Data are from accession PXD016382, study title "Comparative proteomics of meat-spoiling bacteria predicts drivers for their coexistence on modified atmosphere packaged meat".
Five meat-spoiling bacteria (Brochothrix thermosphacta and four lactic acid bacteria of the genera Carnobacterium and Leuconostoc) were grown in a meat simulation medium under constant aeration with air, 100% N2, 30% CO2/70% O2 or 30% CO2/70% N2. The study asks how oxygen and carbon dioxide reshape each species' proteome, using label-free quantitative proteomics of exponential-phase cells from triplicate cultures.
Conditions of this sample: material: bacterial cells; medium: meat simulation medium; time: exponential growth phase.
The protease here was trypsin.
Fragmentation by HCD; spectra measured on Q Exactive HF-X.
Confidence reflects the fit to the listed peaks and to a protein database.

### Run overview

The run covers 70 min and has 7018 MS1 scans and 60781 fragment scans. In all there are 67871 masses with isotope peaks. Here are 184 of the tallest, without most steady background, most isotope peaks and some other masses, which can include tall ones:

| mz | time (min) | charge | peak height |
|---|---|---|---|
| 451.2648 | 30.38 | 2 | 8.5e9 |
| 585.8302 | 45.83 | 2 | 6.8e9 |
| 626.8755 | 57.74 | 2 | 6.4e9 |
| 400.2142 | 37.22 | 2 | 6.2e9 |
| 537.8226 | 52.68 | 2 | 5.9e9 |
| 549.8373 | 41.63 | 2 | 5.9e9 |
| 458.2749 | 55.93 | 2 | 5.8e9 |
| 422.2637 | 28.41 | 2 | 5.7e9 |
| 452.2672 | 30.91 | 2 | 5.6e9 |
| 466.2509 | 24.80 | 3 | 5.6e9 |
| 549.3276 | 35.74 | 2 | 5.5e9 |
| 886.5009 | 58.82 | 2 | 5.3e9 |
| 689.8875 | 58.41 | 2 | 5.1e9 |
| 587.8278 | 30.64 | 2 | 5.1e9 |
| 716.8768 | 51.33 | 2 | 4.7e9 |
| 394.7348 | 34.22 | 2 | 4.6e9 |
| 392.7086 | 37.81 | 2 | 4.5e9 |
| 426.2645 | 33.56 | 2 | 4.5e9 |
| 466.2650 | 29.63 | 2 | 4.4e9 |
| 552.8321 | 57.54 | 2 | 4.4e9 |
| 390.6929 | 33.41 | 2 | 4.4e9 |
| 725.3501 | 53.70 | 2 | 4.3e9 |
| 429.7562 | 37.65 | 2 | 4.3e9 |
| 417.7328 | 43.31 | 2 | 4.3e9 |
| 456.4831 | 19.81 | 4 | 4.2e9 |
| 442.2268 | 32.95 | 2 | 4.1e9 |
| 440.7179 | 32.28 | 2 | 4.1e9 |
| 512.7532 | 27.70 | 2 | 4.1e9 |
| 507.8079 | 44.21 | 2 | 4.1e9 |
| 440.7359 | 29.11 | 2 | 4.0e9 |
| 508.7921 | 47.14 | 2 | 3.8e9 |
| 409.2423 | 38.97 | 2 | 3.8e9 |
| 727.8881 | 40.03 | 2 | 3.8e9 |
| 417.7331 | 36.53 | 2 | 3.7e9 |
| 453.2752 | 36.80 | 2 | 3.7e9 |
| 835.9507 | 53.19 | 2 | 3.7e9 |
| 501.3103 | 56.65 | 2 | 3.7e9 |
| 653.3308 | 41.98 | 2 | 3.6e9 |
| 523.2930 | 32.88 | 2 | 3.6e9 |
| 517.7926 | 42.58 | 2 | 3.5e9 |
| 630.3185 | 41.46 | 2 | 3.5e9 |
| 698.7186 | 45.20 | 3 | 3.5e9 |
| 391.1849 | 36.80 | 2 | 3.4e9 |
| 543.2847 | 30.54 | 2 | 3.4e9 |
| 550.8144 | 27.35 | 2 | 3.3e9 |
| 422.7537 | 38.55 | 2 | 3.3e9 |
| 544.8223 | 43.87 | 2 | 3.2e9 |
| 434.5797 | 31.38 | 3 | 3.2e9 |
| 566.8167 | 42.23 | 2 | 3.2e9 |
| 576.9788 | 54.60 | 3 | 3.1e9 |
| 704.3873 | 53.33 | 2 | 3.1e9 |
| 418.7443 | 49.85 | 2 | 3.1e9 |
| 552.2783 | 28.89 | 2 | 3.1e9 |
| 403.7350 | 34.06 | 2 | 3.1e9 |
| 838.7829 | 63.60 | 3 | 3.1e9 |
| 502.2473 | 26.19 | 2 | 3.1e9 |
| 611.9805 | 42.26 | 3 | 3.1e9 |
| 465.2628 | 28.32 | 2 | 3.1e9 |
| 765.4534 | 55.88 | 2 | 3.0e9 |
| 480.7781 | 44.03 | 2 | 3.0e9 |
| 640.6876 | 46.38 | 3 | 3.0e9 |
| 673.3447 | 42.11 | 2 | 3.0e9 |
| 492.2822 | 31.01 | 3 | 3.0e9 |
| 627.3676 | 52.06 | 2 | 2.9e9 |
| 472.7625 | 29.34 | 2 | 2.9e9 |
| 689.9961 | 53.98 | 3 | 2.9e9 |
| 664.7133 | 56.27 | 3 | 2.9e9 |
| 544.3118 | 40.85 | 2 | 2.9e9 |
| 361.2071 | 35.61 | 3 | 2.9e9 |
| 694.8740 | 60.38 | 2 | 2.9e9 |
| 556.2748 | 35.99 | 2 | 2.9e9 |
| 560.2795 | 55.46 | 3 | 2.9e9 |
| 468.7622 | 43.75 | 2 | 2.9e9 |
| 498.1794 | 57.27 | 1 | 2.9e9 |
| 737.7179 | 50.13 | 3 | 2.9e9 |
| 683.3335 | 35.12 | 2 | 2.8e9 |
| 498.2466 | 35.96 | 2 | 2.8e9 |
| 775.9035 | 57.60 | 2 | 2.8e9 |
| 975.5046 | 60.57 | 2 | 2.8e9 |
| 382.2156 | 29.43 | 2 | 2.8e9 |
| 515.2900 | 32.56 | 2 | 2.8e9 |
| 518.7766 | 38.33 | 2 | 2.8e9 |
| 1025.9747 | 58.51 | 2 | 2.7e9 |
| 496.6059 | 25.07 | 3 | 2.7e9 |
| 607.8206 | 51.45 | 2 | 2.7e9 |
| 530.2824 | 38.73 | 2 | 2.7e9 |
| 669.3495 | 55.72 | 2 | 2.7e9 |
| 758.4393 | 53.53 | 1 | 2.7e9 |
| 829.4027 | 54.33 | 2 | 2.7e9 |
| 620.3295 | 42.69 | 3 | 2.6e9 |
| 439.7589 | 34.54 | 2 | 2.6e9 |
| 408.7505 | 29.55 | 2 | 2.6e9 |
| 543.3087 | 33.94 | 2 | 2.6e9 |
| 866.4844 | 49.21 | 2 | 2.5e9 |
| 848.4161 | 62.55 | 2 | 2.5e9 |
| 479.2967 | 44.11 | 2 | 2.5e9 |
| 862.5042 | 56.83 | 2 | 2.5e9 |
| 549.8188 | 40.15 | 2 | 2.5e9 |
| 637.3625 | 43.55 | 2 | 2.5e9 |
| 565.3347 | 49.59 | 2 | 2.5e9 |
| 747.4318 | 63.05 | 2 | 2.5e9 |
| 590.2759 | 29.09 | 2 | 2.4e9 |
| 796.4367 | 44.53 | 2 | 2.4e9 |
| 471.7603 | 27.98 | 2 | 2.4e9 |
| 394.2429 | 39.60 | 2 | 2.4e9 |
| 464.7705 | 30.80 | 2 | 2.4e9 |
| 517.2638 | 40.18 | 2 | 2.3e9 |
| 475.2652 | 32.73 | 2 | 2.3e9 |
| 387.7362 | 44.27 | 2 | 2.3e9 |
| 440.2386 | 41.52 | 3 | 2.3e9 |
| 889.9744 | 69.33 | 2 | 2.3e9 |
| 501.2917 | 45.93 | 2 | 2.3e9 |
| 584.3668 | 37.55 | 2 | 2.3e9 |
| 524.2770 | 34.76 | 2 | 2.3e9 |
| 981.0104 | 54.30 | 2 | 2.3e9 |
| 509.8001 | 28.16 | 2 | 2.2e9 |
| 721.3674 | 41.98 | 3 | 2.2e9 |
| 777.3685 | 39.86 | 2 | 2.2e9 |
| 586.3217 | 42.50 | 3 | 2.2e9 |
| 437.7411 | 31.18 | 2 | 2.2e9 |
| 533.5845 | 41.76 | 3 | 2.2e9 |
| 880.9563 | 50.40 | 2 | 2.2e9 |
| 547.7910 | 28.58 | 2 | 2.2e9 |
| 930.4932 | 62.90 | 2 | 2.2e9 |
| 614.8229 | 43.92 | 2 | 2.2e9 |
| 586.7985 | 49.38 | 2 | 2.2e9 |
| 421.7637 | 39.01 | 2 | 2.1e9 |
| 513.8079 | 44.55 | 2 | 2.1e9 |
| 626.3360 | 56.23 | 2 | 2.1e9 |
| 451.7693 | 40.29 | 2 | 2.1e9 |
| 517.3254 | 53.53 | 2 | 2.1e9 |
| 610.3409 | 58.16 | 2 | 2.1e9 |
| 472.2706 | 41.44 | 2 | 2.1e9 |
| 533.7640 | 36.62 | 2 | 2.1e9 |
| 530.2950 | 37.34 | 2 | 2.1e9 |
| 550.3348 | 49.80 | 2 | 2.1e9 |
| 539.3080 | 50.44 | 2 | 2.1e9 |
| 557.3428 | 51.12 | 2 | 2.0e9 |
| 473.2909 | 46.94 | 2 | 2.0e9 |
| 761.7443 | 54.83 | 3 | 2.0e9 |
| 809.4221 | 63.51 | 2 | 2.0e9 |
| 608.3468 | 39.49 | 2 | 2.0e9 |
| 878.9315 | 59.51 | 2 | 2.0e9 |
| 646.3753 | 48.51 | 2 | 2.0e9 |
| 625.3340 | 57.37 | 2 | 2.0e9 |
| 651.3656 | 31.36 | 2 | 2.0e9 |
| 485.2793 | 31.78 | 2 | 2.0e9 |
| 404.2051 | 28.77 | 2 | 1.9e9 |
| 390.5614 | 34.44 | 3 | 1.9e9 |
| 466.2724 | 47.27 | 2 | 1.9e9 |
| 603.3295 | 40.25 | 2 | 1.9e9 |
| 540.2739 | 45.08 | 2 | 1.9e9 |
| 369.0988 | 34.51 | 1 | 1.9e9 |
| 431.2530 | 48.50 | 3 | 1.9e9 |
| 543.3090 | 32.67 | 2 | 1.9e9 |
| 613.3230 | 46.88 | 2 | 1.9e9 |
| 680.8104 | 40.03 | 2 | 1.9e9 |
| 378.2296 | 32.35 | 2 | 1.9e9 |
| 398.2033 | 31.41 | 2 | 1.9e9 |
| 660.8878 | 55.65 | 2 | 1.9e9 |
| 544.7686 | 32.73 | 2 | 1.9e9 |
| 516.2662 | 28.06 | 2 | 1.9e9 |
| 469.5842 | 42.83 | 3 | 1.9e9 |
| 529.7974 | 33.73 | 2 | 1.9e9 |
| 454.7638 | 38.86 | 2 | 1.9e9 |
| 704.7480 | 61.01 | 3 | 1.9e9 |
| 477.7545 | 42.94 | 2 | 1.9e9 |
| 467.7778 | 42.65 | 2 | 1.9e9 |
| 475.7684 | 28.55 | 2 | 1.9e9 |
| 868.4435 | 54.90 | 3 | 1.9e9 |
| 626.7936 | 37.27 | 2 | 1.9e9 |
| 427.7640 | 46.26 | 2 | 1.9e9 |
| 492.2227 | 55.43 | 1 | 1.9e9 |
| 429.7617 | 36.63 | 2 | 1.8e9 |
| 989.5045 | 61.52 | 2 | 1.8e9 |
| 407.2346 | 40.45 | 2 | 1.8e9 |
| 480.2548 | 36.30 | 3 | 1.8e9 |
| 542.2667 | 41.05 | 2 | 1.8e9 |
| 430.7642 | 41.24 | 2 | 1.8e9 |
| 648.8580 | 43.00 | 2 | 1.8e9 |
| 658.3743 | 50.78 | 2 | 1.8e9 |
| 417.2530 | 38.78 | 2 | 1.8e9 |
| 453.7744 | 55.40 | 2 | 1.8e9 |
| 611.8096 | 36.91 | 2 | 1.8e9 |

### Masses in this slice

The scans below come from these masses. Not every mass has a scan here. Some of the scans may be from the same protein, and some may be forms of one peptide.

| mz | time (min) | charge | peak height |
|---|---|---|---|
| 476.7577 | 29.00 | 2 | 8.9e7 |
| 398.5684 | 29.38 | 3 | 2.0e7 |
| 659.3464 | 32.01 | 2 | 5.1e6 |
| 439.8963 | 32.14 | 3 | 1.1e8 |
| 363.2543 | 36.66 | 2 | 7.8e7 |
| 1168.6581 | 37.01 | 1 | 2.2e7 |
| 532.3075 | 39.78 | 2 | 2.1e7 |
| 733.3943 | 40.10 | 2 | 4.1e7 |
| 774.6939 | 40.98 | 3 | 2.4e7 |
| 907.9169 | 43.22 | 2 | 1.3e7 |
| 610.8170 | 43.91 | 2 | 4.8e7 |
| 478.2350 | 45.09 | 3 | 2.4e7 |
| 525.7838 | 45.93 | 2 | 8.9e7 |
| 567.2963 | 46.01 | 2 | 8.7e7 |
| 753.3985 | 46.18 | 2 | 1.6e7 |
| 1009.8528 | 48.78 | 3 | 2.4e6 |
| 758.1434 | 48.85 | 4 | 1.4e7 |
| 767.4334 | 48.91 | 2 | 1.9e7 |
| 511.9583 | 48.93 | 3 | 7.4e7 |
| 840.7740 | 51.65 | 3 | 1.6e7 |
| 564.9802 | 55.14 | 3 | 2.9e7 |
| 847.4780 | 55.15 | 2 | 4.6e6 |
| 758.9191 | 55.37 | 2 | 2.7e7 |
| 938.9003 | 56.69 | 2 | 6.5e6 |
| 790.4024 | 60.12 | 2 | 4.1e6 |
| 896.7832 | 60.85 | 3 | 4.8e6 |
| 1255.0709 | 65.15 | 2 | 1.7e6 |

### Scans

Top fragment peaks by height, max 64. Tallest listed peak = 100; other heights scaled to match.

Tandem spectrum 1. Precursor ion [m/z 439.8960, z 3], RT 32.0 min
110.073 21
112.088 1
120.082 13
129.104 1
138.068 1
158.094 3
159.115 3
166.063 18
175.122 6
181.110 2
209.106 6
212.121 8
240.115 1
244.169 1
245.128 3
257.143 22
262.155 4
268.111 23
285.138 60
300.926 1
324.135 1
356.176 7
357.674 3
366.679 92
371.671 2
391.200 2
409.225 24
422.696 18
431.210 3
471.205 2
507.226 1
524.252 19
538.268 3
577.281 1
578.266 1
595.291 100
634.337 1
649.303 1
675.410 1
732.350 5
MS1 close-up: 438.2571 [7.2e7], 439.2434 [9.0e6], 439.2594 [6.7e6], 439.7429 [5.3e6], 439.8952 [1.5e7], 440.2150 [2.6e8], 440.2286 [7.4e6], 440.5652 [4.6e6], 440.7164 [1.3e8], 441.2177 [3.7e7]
Assignment: SVAHGVTQFESR
Estimated probability: 0.65
Next best: other (prob. 0.35)
Peak labels:
- 110.073: immonium H
- 112.088: immonium R-NH3
- 120.082: immonium F
- 158.094: y1-NH3
- 159.115: a2
- 175.122: y1
- 245.128: y2-NH3
- 262.155: y2
- 391.200: y3
- 538.268: y4
- 634.337: b7-H2O
- 649.303: y5-NH3

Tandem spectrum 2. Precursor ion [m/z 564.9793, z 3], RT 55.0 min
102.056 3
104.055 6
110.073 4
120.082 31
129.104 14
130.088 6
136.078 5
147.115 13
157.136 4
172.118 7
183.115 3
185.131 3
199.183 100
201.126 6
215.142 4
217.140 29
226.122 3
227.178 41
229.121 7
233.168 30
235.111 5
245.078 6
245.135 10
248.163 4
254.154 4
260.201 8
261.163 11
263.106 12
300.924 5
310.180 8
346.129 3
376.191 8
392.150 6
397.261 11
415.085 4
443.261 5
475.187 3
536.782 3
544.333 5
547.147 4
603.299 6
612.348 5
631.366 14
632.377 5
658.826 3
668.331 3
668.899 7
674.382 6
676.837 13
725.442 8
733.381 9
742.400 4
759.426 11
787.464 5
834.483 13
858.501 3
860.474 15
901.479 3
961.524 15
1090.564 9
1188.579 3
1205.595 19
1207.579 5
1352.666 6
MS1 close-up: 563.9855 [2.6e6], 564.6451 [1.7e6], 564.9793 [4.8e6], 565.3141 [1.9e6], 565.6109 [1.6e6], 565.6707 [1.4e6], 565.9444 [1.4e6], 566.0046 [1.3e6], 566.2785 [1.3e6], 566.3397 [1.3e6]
Assignment: LIIFDETTQSFHLK selected as M+1
Estimated probability: 0.99
Peak labels:
- 102.056: immonium E
- 110.073: immonium H
- 120.082: immonium F
- 129.104: y1-H2O
- 130.088: y1-NH3
- 147.115: y1
- 199.183: a2
- 227.178: b2
- 233.168: int. IF-CO
- 235.111: int. SF
- 245.078: int. DE
- 260.201: y2
- 261.163: int. IF
- 263.106: int. FD
- 346.129: int. DET
- 376.191: int. IFD
- 392.150: int. FDE
- 397.261: y3
- 536.782: y9-H2O++
- 544.333: y4
- 603.299: y10++
- 631.366: y5
- 676.837: y11++
- 733.381: y12++
- 742.400: y6-NH3
- 759.426: y6
- 860.474: y7
- 961.524: y8
- 1090.564: y9
- 1188.579: y10-NH3
- 1205.595: y10
- 1352.666: y11

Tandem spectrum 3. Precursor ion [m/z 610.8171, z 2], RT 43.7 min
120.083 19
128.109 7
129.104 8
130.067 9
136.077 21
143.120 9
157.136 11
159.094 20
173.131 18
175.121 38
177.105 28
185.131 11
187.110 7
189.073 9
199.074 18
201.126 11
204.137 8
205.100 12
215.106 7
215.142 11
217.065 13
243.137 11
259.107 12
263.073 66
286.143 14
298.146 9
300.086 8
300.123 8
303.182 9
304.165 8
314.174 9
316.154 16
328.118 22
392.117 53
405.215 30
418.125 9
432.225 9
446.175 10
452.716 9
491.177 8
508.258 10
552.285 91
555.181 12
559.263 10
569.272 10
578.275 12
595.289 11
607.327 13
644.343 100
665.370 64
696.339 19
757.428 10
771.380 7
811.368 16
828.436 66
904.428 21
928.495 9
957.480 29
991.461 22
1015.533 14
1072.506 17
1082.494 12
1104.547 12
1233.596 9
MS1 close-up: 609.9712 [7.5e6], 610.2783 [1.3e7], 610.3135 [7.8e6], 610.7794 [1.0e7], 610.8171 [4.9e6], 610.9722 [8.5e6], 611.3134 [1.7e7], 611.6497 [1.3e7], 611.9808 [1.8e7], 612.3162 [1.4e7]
Assignment: GFSGNLPGSLDR selected as M+1
Estimated probability: 0.85
Next best: other (prob. 0.15)
Peak labels:
- 120.083: immonium F
- 175.121: y1
- 177.105: a2
- 205.100: b2
- 259.107: int. SGN
- 298.146: int. SLD-H2O
- 316.154: int. SLD
- 446.175: b5-NH3
- 559.263: b6-NH3
- 644.343: y6
- 757.428: y7
- 928.495: y9
- 1015.533: y10

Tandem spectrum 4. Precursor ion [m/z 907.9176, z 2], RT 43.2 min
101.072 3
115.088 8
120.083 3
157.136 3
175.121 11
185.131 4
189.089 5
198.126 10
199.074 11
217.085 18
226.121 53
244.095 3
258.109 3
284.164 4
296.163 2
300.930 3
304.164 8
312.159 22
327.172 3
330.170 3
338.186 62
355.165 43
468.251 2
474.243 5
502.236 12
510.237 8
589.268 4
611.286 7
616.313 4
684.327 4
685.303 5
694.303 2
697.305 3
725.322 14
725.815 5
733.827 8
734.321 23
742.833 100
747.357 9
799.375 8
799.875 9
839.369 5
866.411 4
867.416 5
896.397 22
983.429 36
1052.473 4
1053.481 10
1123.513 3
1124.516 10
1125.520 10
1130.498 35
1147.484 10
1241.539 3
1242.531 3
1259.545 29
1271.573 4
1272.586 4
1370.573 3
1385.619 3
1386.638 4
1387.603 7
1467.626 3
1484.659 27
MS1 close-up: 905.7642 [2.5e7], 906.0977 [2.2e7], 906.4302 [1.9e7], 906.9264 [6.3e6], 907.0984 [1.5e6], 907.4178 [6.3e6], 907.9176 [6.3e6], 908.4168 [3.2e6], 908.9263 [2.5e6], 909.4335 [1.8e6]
Assignment: DTLPQEFSGNNTGDYR selected as M+1
Estimated probability: 0.99
Peak labels:
- 101.072: immonium Q
- 120.083: immonium F
- 175.121: y1
- 189.089: a2
- 198.126: int. PQ-CO
- 199.074: b2-H2O
- 217.085: b2
- 226.121: int. PQ
- 258.109: int. QE
- 312.159: b3-H2O
- 330.170: b3
- 338.186: y2
- 355.165: int. PQE
- 468.251: int. LPQE
- 502.236: int. PQEF
- 510.237: y4
- 589.268: int. PQEFS
- 611.286: y5
- 684.327: b6
- 685.303: y12-H2O++
- 694.303: y12++
- 733.827: y13-H2O++
- 734.321: y13-NH3++
- 742.833: y13++
- 799.375: y14++
- 799.875: y14++ M+1
- 839.369: y7
- 896.397: y8
- 983.429: y9
- 1130.498: y10
- 1241.539: y11-H2O
- 1242.531: y11-H2O M+1
- 1259.545: y11
- 1370.573: y12-NH3
- 1387.603: y12
- 1467.626: y13-NH3
- 1484.659: y13

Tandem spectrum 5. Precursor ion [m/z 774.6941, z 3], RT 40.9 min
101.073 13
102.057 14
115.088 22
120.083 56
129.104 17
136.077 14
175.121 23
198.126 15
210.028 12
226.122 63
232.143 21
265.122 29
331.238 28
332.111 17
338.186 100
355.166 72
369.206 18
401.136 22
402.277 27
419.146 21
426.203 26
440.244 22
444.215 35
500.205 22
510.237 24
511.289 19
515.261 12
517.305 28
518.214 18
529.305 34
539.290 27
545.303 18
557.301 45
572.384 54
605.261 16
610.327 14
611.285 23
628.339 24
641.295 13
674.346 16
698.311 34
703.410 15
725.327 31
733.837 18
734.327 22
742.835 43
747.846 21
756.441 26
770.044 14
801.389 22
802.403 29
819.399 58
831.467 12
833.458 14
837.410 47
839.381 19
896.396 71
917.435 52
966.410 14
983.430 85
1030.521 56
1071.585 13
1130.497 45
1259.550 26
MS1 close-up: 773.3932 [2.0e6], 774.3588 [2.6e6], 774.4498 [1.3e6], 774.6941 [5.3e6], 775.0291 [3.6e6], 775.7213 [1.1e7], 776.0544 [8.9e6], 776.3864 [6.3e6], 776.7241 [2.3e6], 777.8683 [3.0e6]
Assignment: EYSKDTLPQEFSGNNTGDYR selected as M+1
Estimated probability: 0.99
Peak labels:
- 101.073: immonium Q
- 102.057: a1
- 120.083: immonium F
- 136.077: immonium Y
- 175.121: y1
- 198.126: int. PQ-CO
- 226.122: int. PQ
- 265.122: a2
- 338.186: y2
- 355.166: int. PQE
- 510.237: y4
- 605.261: b5-H2O
- 611.285: y5
- 725.327: y6
- 742.835: y13++
- 819.399: b7-H2O
- 837.410: b7
- 839.381: y7
- 896.396: y8
- 917.435: b8-NH3
- 966.410: y9-NH3
- 983.430: y9
- 1130.497: y10
- 1259.550: y11

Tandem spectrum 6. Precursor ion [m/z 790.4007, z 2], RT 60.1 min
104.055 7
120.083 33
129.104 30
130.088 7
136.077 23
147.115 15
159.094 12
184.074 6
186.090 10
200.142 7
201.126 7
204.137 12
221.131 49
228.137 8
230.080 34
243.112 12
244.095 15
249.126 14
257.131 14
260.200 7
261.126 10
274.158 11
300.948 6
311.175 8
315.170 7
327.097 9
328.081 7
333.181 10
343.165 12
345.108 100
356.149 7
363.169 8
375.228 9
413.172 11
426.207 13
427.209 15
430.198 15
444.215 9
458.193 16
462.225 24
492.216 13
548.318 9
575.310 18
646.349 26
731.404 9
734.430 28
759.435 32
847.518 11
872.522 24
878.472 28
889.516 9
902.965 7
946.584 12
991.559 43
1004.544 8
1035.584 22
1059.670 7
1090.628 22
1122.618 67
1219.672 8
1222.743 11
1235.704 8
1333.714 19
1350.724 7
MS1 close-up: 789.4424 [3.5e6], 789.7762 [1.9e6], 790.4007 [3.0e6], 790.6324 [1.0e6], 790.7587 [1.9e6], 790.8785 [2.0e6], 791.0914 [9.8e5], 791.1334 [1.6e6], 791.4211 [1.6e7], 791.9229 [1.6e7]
Assignment: NN[+0.9840]DISYILAIEEGK
Estimated probability: 0.45
Next best: N[+0.9840]NDISYILAIEEGK (prob. 0.40)
Peak labels for the first candidate:
- 129.104: y1-H2O
- 130.088: y1-NH3
- 136.077: immonium Y
- 147.115: y1
- 201.126: int. IS
- 204.137: y2
- 230.080: b2
- 315.170: y3-H2O
- 327.097: b3-H2O
- 328.081: b3-NH3
- 333.181: y3
- 345.108: b3
- 430.198: a4
- 444.215: y4-H2O
- 458.193: b4
- 462.225: y4
- 575.310: y5
- 646.349: y6
- 759.435: y7
- 872.522: y8
- 1035.584: y9
- 1122.618: y10
- 1235.704: y11
- 1333.714: y12-NH3
- 1350.724: y12

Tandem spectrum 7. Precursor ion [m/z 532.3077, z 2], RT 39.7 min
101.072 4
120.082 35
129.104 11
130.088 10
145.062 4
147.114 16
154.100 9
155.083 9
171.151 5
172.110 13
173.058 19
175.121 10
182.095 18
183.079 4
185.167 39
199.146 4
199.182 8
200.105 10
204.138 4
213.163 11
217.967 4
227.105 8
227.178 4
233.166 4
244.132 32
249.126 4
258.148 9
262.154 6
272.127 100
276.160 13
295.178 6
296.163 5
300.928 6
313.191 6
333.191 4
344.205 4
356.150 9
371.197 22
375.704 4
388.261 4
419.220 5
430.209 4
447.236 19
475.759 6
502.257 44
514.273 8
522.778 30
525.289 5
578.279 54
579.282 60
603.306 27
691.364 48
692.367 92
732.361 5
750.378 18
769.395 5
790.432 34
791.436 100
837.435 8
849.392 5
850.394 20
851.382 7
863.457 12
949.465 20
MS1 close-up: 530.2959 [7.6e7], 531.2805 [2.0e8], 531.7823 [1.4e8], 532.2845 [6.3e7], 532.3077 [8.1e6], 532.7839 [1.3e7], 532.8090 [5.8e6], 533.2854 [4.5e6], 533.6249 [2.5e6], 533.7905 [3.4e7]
Assignment: ILSHVYFGK
Estimated probability: 0.75
Next best: other (prob. 0.25)
Peak labels:
- 120.082: immonium F
- 129.104: y1-H2O
- 130.088: y1-NH3
- 147.114: y1
- 199.182: a2
- 204.138: y2
- 227.178: b2
- 249.126: y4-NH3++
- 375.704: y6++
- 419.220: y7++
- 475.759: y8++
- 514.273: y4
- 837.435: y7

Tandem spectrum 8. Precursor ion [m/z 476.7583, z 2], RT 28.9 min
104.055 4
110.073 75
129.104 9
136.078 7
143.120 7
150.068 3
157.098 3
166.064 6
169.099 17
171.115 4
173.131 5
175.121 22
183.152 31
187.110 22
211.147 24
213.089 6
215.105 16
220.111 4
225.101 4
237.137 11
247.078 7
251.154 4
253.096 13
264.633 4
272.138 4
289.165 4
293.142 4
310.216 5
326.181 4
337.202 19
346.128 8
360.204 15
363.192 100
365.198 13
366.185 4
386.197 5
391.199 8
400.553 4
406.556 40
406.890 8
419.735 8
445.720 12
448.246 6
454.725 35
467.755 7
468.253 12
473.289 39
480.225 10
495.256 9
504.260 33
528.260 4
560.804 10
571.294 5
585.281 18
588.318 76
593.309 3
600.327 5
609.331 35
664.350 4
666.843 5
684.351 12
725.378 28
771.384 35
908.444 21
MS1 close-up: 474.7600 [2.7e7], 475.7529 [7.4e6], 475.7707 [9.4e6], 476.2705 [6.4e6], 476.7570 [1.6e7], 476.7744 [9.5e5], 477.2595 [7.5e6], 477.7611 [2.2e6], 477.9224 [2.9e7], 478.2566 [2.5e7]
Assignment: GGLHDLANR
Estimated probability: 0.99
Peak labels:
- 110.073: immonium H
- 143.120: int. GL-CO
- 171.115: int. GL
- 175.121: y1
- 225.101: int. HD-CO
- 251.154: int. LH
- 253.096: int. HD
- 272.138: y2-NH3
- 289.165: y2
- 337.202: a4
- 360.204: y3
- 363.192: y6++
- 365.198: b4
- 419.735: y7++
- 448.246: y8++
- 467.755: parent-H2O++
- 473.289: y4
- 480.225: b5
- 571.294: y5-NH3
- 588.318: y5
- 593.309: b6
- 664.350: b7
- 725.378: y6

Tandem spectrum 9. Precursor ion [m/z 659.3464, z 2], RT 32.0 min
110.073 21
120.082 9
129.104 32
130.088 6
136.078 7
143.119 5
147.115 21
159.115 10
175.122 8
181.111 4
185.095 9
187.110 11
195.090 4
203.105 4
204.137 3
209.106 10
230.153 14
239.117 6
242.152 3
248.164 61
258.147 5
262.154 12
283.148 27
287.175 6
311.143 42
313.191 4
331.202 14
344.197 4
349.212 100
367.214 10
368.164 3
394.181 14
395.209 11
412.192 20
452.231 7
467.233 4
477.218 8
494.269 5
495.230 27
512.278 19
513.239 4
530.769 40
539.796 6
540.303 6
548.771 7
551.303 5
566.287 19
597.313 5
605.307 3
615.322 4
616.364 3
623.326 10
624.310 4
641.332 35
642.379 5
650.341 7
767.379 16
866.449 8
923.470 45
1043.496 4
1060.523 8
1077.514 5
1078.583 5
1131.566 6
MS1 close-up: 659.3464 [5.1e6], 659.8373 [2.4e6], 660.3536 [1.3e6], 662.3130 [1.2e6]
Assignment: SVAHGVTQFESR
Estimated probability: 0.90
Peak labels:
- 110.073: immonium H
- 120.082: immonium F
- 159.115: a2
- 175.122: y1
- 187.110: b2
- 230.153: a3
- 258.147: b3
- 262.154: y2
- 367.214: a4
- 395.209: b4
- 452.231: b5
- 530.769: y9++
- 551.303: b6
- 566.287: y10++
- 650.341: parent-H2O++
- 767.379: y6
- 866.449: y7
- 923.470: y8
- 1043.496: y9-NH3
- 1060.523: y9
- 1131.566: y10

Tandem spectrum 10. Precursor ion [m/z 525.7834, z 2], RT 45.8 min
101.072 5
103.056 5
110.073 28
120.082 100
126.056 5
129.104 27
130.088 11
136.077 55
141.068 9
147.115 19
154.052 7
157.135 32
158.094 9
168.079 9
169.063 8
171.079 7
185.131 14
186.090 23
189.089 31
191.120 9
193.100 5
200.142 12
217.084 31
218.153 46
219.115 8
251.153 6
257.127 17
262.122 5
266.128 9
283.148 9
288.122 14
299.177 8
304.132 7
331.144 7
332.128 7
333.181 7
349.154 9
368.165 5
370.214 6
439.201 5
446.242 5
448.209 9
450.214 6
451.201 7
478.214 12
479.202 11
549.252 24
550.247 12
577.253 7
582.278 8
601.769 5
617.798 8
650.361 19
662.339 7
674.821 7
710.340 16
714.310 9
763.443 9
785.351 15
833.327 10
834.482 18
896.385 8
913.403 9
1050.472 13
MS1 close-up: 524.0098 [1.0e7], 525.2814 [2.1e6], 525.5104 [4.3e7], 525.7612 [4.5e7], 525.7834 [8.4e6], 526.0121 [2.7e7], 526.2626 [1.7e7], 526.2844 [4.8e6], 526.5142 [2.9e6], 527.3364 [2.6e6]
Assignment: SEAIFNIEK
Estimated probability: 0.99
Peak labels:
- 120.082: immonium F
- 129.104: y1-H2O
- 130.088: y1-NH3
- 147.115: y1
- 189.089: a2
- 217.084: b2
- 288.122: b3
- 446.242: int. AIFN
- 650.361: y5
- 763.443: y6
- 834.482: y7
Looks chimeric with: QGYFALANAIHQAHEDDAK, 4+, precursor 525.51. Ions: b2 186.090, y2 218.153, y3 333.181, b3 349.154, y4 448.209, y5 577.253, y6 714.310, y7 785.351, y9 1050.472

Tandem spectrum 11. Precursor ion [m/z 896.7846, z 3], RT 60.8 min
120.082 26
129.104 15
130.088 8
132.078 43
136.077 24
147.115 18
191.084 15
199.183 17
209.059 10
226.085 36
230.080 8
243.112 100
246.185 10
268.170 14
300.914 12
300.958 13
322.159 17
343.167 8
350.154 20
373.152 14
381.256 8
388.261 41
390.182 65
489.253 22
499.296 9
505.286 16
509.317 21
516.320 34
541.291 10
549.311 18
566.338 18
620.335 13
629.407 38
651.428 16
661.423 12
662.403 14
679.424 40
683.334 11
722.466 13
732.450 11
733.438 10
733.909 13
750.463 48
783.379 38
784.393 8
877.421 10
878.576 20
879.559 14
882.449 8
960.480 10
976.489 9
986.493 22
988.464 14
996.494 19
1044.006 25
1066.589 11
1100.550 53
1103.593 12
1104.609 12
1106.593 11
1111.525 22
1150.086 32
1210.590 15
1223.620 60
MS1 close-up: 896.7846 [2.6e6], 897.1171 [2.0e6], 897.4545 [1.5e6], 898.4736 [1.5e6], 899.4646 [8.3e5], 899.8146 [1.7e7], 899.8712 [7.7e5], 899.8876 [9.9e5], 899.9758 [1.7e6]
Assignment: NQFVLDFSREEIVDNVYDQMVK
Estimated probability: 0.99
Peak labels:
- 120.082: immonium F
- 129.104: y1-H2O
- 130.088: y1-NH3
- 136.077: immonium Y
- 147.115: y1
- 226.085: b2-NH3
- 230.080: int. DN
- 243.112: b2
- 246.185: y2
- 373.152: b3-NH3
- 390.182: b3
- 489.253: b4
- 505.286: y4
- 683.334: b11++
- 783.379: y6
- 882.449: y7
- 986.493: y16++
- 996.494: y8
- 1044.006: y17++
- 1100.550: y18++
- 1111.525: y9
- 1150.086: y19++
- 1210.590: y10
- 1223.620: y20++

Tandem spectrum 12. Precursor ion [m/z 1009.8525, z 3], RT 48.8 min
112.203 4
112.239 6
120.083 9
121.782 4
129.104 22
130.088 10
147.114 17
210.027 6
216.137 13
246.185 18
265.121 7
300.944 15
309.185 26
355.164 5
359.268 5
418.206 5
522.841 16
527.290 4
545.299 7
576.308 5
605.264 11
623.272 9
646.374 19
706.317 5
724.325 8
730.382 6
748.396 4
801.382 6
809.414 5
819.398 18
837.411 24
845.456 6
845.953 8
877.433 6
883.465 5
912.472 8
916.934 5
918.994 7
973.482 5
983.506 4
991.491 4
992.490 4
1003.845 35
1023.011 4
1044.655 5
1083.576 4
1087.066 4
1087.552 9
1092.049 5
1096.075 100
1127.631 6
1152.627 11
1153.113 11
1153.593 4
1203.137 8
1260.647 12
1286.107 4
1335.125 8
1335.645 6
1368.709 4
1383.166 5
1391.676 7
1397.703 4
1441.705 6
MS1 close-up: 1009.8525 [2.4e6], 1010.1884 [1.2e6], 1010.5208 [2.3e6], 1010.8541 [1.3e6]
Assignment: EYSKDTLPQEFSGNNTGDYRVPAVIVK
Estimated probability: 0.90
Peak labels:
- 120.083: immonium F
- 129.104: y1-H2O
- 130.088: y1-NH3
- 147.114: y1
- 216.137: int. SK
- 246.185: y2
- 265.121: a2
- 355.164: int. PQE
- 359.268: y3
- 522.841: y9++
- 605.264: b5-H2O
- 623.272: b5
- 706.317: b6-H2O
- 724.325: b6
- 809.414: a7
- 819.398: b7-H2O
- 837.411: b7
- 845.456: y16++
- 845.953: y16++ M+1
- 883.465: y24+++
- 918.994: y17++
- 983.506: y18++
- 1003.845: parent-H2O+++
- 1044.655: y9
- 1087.066: y20-H2O++
- 1087.552: y20-NH3++
- 1096.075: y20++
- 1152.627: y21++
- 1203.137: y22++
- 1260.647: y23++
- 1335.125: b24++
- 1383.166: b25-NH3++
- 1391.676: b25++

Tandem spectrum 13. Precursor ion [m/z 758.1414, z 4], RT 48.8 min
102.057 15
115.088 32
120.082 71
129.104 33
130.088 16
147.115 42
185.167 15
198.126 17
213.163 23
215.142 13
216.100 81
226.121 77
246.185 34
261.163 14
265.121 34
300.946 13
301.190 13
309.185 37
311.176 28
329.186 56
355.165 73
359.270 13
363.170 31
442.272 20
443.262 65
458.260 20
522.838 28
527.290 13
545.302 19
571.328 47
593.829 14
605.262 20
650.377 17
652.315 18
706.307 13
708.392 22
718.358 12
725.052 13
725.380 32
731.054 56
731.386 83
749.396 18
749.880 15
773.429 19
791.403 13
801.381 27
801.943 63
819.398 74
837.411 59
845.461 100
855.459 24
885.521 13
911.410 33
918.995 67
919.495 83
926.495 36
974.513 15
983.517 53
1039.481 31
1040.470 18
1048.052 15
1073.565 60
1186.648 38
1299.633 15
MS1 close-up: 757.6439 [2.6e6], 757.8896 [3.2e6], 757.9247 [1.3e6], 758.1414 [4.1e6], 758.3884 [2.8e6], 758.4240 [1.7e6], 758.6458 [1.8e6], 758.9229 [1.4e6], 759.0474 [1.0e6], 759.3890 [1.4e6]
Assignment: EYSKDTLPQEFSGNNTGDYRVPAVIVK selected as M+2
Estimated probability: 0.80
Next best: EYSKDTLPQ[+0.9840]EFSGNNTGDYRVPAVIVK selected as M+1 (prob. 0.10)
Peak labels for the first candidate:
- 102.057: a1
- 120.082: immonium F
- 129.104: y1-H2O
- 130.088: y1-NH3
- 147.115: y1
- 246.185: y2
- 265.121: a2
- 355.165: int. PQE
- 359.270: y3
- 522.838: y9++
- 605.262: b5-H2O
- 650.377: y12-H2O++
- 706.307: b6-H2O
- 725.380: y26++++
- 731.054: y20+++
- 731.386: y20+++ M+1
- 773.429: y14++
- 801.381: b21+++
- 801.943: y15++
- 819.398: b7-H2O
- 837.411: b7
- 845.461: y16++
- 918.995: y17++
- 919.495: y17++ M+1
- 974.513: y18-H2O++
- 983.517: y18++

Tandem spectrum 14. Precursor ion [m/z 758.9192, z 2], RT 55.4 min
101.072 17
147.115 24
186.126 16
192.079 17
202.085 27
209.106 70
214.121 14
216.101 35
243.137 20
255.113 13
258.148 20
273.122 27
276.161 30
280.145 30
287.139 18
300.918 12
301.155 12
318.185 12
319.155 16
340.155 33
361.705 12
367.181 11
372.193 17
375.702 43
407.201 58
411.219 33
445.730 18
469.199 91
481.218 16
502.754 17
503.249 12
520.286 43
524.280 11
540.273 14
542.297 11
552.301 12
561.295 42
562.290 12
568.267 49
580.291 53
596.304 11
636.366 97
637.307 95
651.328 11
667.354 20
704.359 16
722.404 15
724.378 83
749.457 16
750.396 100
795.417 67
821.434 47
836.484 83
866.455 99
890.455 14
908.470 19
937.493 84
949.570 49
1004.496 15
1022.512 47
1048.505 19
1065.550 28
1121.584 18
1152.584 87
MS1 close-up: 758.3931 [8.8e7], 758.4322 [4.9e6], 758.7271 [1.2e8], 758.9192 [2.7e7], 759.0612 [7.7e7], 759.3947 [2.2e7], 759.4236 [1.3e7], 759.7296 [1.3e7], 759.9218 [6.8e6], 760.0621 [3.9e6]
Assignment: [-17.0265]-QDLEVISLPGAHVR
Estimated probability: 0.90
Peak labels:
- 101.072: immonium Q
- 340.155: b3
- 469.199: b4
- 540.273: a5
- 568.267: b5
- 636.366: y6
- 749.457: y7
- 836.484: y8
- 949.570: y9
Looks chimeric with: AHASNVGIASNVSQAAAGFLMEK, 3+, precursor 758.40. Ions: y1 147.115, b2 209.106, y2 276.161, b3 280.145, y3 407.201, b5 481.218, y4 520.286, b6 580.291, y5 667.354, y6 724.378, b8 750.396, y7 795.417, b9 821.434, y8 866.455, b10 908.470, y9 937.493, b11 1022.512, y10 1065.550, b12 1121.584, y11 1152.584

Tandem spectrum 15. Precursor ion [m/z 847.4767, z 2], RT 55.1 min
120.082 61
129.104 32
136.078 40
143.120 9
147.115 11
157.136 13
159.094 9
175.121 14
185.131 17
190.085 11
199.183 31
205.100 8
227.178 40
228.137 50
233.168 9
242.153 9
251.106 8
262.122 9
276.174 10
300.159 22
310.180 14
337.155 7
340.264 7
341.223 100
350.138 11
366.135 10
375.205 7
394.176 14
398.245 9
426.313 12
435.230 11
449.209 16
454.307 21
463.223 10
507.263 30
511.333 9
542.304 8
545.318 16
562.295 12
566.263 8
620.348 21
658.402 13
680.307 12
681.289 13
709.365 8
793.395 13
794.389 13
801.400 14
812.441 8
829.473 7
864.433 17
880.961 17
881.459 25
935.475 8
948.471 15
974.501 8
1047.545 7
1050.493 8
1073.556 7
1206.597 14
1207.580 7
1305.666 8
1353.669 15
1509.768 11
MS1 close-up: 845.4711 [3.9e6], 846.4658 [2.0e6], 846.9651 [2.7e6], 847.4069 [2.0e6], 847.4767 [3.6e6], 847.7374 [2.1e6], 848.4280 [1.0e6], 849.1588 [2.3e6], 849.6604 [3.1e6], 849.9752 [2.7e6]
Assignment: unassigned

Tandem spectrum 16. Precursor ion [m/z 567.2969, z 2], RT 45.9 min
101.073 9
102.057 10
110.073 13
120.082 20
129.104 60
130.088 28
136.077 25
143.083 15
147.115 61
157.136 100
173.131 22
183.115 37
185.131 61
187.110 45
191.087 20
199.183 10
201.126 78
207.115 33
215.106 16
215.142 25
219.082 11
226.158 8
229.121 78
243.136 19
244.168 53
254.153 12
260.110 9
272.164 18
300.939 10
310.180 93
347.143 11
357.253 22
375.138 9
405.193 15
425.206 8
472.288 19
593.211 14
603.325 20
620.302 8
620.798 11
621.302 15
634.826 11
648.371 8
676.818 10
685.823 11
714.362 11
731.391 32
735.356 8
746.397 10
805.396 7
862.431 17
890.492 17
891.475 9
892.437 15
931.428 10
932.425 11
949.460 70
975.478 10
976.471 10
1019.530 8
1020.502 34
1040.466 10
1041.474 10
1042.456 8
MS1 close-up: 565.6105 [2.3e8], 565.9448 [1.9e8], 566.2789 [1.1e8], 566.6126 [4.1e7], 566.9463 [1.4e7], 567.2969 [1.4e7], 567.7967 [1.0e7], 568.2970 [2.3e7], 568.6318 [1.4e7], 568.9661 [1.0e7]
Assignment: LASMQMDLPK
Estimated probability: 0.99
Peak labels:
- 101.073: immonium Q
- 129.104: y1-H2O
- 130.088: y1-NH3
- 147.115: y1
- 157.136: a2
- 185.131: b2
- 226.158: y2-H2O
- 244.168: y2
- 254.153: b3-H2O
- 272.164: b3
- 347.143: int. SMQ
- 357.253: y3
- 375.138: int. QMD
- 472.288: y4
- 603.325: y5
- 714.362: y6-NH3
- 731.391: y6
- 862.431: y7
- 932.425: y8-NH3
- 949.460: y8
- 1020.502: y9

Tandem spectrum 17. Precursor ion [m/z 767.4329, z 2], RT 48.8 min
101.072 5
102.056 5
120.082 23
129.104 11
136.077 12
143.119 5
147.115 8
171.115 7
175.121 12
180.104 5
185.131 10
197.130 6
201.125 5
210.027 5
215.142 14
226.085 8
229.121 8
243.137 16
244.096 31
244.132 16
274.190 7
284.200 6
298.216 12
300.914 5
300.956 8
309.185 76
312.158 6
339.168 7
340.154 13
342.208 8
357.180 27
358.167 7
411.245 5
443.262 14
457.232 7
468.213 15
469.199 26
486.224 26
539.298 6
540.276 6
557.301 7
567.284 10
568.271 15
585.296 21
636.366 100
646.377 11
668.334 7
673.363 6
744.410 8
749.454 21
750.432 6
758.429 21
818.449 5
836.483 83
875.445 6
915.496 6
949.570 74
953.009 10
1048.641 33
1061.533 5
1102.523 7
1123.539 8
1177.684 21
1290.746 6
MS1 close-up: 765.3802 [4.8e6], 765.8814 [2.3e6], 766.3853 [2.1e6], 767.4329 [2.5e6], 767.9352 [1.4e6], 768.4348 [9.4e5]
Compared with scan 14, this peptide measures about 17.03 Da heavier. Recurring here: that scan's y6, y7, y8 and y9. Shifted by that mass: scan 14's b3 to 357.180, b4 to 486.224, b5 to 585.296.
Assignment: QDLEVISLPGAHVR
Estimated probability: 0.99
Peak labels:
- 101.072: a1
- 102.056: immonium E
- 175.121: y1
- 201.125: int. IS
- 215.142: int. LE-CO
- 226.085: b2-H2O
- 229.121: int. DL
- 243.137: int. LE
- 244.096: b2
- 274.190: y2
- 339.168: b3-H2O
- 340.154: b3-NH3
- 342.208: int. LEV
- 357.180: b3
- 358.167: int. DLE
- 411.245: y3
- 457.232: int. DLEV
- 468.213: b4-H2O
- 469.199: b4-NH3
- 486.224: b4
- 557.301: a5
- 567.284: b5-H2O
- 568.271: b5-NH3
- 585.296: b5
- 636.366: y6
- 749.454: y7
- 758.429: parent-H2O++
- 836.483: y8
- 949.570: y9
- 1048.641: y10
- 1177.684: y11

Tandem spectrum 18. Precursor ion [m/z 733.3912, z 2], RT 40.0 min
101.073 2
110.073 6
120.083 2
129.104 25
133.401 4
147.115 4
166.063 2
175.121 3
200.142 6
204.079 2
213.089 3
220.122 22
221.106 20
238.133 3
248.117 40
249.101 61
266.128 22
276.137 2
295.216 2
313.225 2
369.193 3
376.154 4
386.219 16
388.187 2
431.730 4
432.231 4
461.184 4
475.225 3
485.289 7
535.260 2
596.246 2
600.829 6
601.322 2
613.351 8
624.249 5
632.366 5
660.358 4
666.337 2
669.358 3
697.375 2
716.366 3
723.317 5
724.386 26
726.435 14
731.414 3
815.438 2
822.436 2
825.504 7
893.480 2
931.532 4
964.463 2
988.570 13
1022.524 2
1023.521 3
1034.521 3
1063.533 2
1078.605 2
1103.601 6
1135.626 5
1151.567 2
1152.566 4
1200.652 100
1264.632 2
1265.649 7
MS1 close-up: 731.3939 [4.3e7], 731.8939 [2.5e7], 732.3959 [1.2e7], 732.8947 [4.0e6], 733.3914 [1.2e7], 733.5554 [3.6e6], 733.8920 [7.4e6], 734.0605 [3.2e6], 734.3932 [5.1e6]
Assignment: QHPDYVLQVPNR
Estimated probability: 0.99
Peak labels:
- 101.073: a1
- 110.073: immonium H
- 175.121: y1
- 213.089: int. PD
- 238.133: a2
- 248.117: b2-H2O
- 249.101: b2-NH3
- 266.128: b2
- 369.193: y3-NH3
- 376.154: int. PDY
- 386.219: y3
- 461.184: b4-NH3
- 475.225: int. PDYV
- 485.289: y4
- 600.829: y10++
- 613.351: y5
- 624.249: b5-NH3
- 660.358: y11-H2O++
- 669.358: y11++
- 716.366: int. PDYVLQ
- 723.317: b6-NH3
- 724.386: parent-H2O++
- 726.435: y6
- 825.504: y7
- 964.463: b8-NH3
- 988.570: y8
- 1063.533: b9-NH3
- 1103.601: y9
- 1200.652: y10

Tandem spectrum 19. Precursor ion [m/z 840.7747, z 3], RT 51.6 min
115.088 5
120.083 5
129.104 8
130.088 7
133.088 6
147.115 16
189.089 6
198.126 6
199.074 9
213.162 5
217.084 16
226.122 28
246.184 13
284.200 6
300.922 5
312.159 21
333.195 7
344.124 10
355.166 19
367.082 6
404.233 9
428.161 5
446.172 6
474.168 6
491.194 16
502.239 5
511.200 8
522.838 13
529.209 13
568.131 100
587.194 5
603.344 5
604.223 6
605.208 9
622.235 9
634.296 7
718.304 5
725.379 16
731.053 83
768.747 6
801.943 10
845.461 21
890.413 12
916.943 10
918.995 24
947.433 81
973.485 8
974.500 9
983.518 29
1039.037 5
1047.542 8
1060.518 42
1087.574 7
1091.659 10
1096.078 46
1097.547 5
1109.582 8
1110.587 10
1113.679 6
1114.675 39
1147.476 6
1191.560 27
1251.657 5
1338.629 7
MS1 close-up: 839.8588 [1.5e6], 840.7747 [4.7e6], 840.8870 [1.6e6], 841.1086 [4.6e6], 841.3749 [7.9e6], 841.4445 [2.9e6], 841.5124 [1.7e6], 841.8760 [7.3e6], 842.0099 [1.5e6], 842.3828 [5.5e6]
Against scan 12, this peptide measures about 507.23 Da lighter. Shared peaks include scan 12's y1, y2, y9++, y16++, y17++, y18++ and y20++. Shifted by that mass: that scan's b6 to 217.084 (b2 here).
Assignment: DTLPQEFSGNNTGDYRVPAVIVK
Estimated probability: 0.90
Peak labels:
- 120.083: immonium F
- 129.104: y1-H2O
- 130.088: y1-NH3
- 147.115: y1
- 189.089: a2
- 199.074: b2-H2O
- 217.084: b2
- 246.184: y2
- 284.200: int. AVI
- 312.159: b3-H2O
- 355.166: int. PQE
- 502.239: int. PQEF
- 522.838: y9++
- 731.053: y20+++
- 768.747: y21+++
- 801.943: y15++
- 845.461: y16++
- 918.995: y17++
- 983.518: y18++
- 1039.037: y19-NH3++
- 1047.542: y19++
- 1096.078: y20++

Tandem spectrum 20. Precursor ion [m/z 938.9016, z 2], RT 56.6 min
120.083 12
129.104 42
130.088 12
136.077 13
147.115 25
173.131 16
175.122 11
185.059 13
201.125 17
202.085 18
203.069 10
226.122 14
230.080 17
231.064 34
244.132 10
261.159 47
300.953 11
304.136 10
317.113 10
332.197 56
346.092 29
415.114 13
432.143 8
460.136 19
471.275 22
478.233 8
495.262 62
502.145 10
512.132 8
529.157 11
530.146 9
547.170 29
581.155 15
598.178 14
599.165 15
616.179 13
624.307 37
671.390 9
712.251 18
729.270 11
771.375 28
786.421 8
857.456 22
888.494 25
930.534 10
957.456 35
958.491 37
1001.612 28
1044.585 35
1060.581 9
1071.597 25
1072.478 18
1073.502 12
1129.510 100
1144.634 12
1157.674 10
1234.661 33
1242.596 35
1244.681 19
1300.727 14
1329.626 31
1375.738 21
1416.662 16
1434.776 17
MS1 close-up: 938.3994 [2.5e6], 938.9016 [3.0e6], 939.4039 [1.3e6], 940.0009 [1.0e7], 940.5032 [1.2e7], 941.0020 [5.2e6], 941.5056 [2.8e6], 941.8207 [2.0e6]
Assignment: DDDNSSLGDWFEYANK selected as M+1
Estimated probability: 0.99
Peak labels:
- 120.083: immonium F
- 129.104: y1-H2O
- 130.088: y1-NH3
- 136.077: immonium Y
- 147.115: y1
- 173.131: int. SL-CO
- 201.125: int. SL
- 202.085: int. NS
- 203.069: a2
- 230.080: int. DN
- 231.064: b2
- 244.132: y2-NH3
- 261.159: y2
- 317.113: int. DNS
- 332.197: y3
- 346.092: b3
- 432.143: a4
- 460.136: b4
- 478.233: y4-NH3
- 495.262: y4
- 529.157: b5-H2O
- 530.146: b5-NH3
- 547.170: b5
- 624.307: y5
- 729.270: b7-H2O
- 771.375: y6
- 957.456: y7
- 1072.478: y8
- 1129.510: y9
- 1242.596: y10
- 1329.626: y11
- 1416.662: y12

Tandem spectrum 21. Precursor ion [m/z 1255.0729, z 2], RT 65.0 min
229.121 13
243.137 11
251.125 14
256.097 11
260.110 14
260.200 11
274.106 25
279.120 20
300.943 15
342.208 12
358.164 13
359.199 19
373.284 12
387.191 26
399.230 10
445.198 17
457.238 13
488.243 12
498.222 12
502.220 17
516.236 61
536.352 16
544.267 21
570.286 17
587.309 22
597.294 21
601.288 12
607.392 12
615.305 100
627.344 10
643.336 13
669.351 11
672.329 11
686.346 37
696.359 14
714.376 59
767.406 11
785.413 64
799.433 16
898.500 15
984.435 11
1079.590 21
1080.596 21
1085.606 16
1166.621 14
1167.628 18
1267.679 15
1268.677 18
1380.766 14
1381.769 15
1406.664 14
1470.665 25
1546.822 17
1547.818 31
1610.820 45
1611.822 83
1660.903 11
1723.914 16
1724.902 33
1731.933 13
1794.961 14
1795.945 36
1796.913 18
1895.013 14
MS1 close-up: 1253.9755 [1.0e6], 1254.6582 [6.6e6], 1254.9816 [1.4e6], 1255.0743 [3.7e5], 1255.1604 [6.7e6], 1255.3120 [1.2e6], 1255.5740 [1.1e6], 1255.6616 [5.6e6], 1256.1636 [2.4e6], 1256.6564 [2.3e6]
Assignment: MQFGLWFEPEM[+15.9949]ISEDSDLYR
Estimated probability: 0.60
Next best: other (prob. 0.40)
Peak labels:
- 260.110: b2
- 984.435: y8
- 1470.665: y12

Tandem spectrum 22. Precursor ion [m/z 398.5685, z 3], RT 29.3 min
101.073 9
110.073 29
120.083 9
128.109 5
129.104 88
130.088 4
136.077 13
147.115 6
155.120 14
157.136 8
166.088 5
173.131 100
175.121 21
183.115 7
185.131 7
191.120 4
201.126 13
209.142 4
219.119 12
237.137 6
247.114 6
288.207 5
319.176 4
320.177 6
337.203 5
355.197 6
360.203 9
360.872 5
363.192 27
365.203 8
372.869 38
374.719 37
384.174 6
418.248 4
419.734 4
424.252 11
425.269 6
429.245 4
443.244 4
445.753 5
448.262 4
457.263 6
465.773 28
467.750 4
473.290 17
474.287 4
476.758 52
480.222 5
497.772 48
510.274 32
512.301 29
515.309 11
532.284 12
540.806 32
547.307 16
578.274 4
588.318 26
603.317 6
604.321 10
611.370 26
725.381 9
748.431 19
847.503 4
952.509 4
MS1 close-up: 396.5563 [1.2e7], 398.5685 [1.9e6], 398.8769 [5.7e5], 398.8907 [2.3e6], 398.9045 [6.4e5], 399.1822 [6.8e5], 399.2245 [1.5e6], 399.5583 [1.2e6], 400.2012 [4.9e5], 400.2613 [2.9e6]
Compared with scan 8, the neutral mass is about 241.18 Da heavier. The peaks in common include scan 8's y1, y3, y4, y5, y6, y6++ and y7++.
Assignment: LKGGLHDLANR
Estimated probability: 0.99
Peak labels:
- 110.073: immonium H
- 175.121: y1
- 360.203: y3
- 360.872: y10+++
- 363.192: y6++
- 419.734: y7++
- 467.750: y9-H2O++
- 473.290: y4
- 476.758: y9++
- 540.806: y10++
- 588.318: y5
- 725.381: y6
- 952.509: y9
Looks chimeric with: TVM[+15.9949]VHVSHLR, 3+, precursor 398.89. Ions: b2 201.126, y2 288.207, y3 425.269, y4 512.301, y5 611.370, y6 748.431, y7 847.503

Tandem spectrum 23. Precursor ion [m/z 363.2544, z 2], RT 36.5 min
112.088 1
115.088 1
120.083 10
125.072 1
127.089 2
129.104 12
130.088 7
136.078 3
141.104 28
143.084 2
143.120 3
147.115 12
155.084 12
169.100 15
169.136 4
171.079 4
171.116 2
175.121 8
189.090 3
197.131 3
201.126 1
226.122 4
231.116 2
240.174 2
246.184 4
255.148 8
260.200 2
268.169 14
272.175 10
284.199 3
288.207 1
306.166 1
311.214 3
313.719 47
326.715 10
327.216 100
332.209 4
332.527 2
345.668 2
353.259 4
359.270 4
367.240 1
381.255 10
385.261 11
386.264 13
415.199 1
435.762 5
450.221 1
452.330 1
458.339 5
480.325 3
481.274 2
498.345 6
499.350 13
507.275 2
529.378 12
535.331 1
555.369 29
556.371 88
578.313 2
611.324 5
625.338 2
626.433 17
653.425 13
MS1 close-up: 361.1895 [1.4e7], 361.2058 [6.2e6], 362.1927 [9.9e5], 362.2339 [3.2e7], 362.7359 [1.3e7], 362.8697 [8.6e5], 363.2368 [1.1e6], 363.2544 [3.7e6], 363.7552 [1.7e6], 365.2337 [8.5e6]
Relative to scan 12, this peptide measures about 2302.04 Da lighter. Shared peaks include scan 12's y1, y2 and y3.
Assignment: VPAVIVK
Estimated probability: 0.99
Peak labels:
- 129.104: y1-H2O
- 130.088: y1-NH3
- 147.115: y1
- 169.136: a2
- 197.131: b2
- 240.174: a3
- 246.184: y2
- 268.169: b3
- 284.199: int. AVI
- 313.719: y6++
- 359.270: y3
- 367.240: b4
- 381.255: int. PAVI
- 452.330: a5
- 458.339: y4
- 480.325: b5
- 529.378: y5
- 626.433: y6

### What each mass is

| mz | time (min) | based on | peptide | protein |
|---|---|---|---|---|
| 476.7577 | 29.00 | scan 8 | GGLHDLANR | Alpha-galactosidase (A0AB35FY71) |
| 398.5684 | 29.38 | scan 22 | LKGGLHDLANR | Alpha-galactosidase (A0AB35FY71) |
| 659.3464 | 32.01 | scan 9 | SVAHGVTQFESR | Alpha-galactosidase (A0AB35FY71) |
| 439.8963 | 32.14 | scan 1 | SVAHGVTQFESR (uncertain) | Alpha-galactosidase (A0AB35FY71), if the peptide is right |
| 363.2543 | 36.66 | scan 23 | VPAVIVK | Alpha-galactosidase (A0AB35FY71) |
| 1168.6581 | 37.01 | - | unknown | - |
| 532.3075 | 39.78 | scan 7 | ILSHVYFGK (uncertain) | Alpha-galactosidase (A0AB35FY71), if the peptide is right |
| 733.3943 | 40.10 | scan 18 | QHPDYVLQVPNR | Alpha-galactosidase (A0AB35FY71) |
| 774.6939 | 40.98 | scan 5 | EYSKDTLPQEFSGNNTGDYR selected as M+1 | Alpha-galactosidase (A0AB35FY71) |
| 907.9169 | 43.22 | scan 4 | DTLPQEFSGNNTGDYR selected as M+1 | Alpha-galactosidase (A0AB35FY71) |
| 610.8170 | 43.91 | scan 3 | GFSGNLPGSLDR selected as M+1 | Alpha-galactosidase (A0AB35FY71) |
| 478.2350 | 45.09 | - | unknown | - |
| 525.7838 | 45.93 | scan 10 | SEAIFNIEK | Alpha-galactosidase (A0AB35FY71) |
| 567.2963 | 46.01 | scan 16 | LASMQMDLPK | Alpha-galactosidase (A0AB35FY71) |
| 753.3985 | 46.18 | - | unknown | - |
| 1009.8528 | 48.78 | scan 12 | EYSKDTLPQEFSGNNTGDYRVPAVIVK | Alpha-galactosidase (A0AB35FY71) |
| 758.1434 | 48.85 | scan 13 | EYSKDTLPQEFSGNNTGDYRVPAVIVK selected as M+2 (uncertain) | Alpha-galactosidase (A0AB35FY71) |
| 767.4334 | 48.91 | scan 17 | QDLEVISLPGAHVR | Alpha-galactosidase (A0AB35FY71) |
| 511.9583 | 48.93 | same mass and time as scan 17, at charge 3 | QDLEVISLPGAHVR | Alpha-galactosidase (A0AB35FY71) |
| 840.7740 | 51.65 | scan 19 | DTLPQEFSGNNTGDYRVPAVIVK | Alpha-galactosidase (A0AB35FY71) |
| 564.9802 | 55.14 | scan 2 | LIIFDETTQSFHLK selected as M+1 | Alpha-galactosidase (A0AB35FY71) |
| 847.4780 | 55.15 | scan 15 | unknown | - |
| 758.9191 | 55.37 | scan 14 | [-17.0265]-QDLEVISLPGAHVR | Alpha-galactosidase (A0AB35FY71) |
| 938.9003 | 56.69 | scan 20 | DDDNSSLGDWFEYANK selected as M+1 | Alpha-galactosidase (A0AB35FY71) |
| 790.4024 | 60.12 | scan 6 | NN[+0.9840]DISYILAIEEGK (site uncertain) | Alpha-galactosidase (A0AB35FY71) |
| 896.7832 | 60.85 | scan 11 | NQFVLDFSREEIVDNVYDQMVK | Alpha-galactosidase (A0AB35FY71) |
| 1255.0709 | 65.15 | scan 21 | MQFGLWFEPEM[+15.9949]ISEDSDLYR (uncertain) | Alpha-galactosidase (A0AB35FY71), if the peptide is right |

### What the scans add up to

- Scans 2, 3, 4, 5, 6, 8, 9, 10, 11, 12, 13, 14, 16, 17, 18, 19, 20, 22 and 23: 17 peptides of Alpha-galactosidase (KII88_02205, A0AB35FY71). These scans cover residues 5-32, 58-96, 173-205, 213-224, 378-404, 430-441 and 448-469 of its 738 residues. Scans 1, 7 and 21 may belong here too.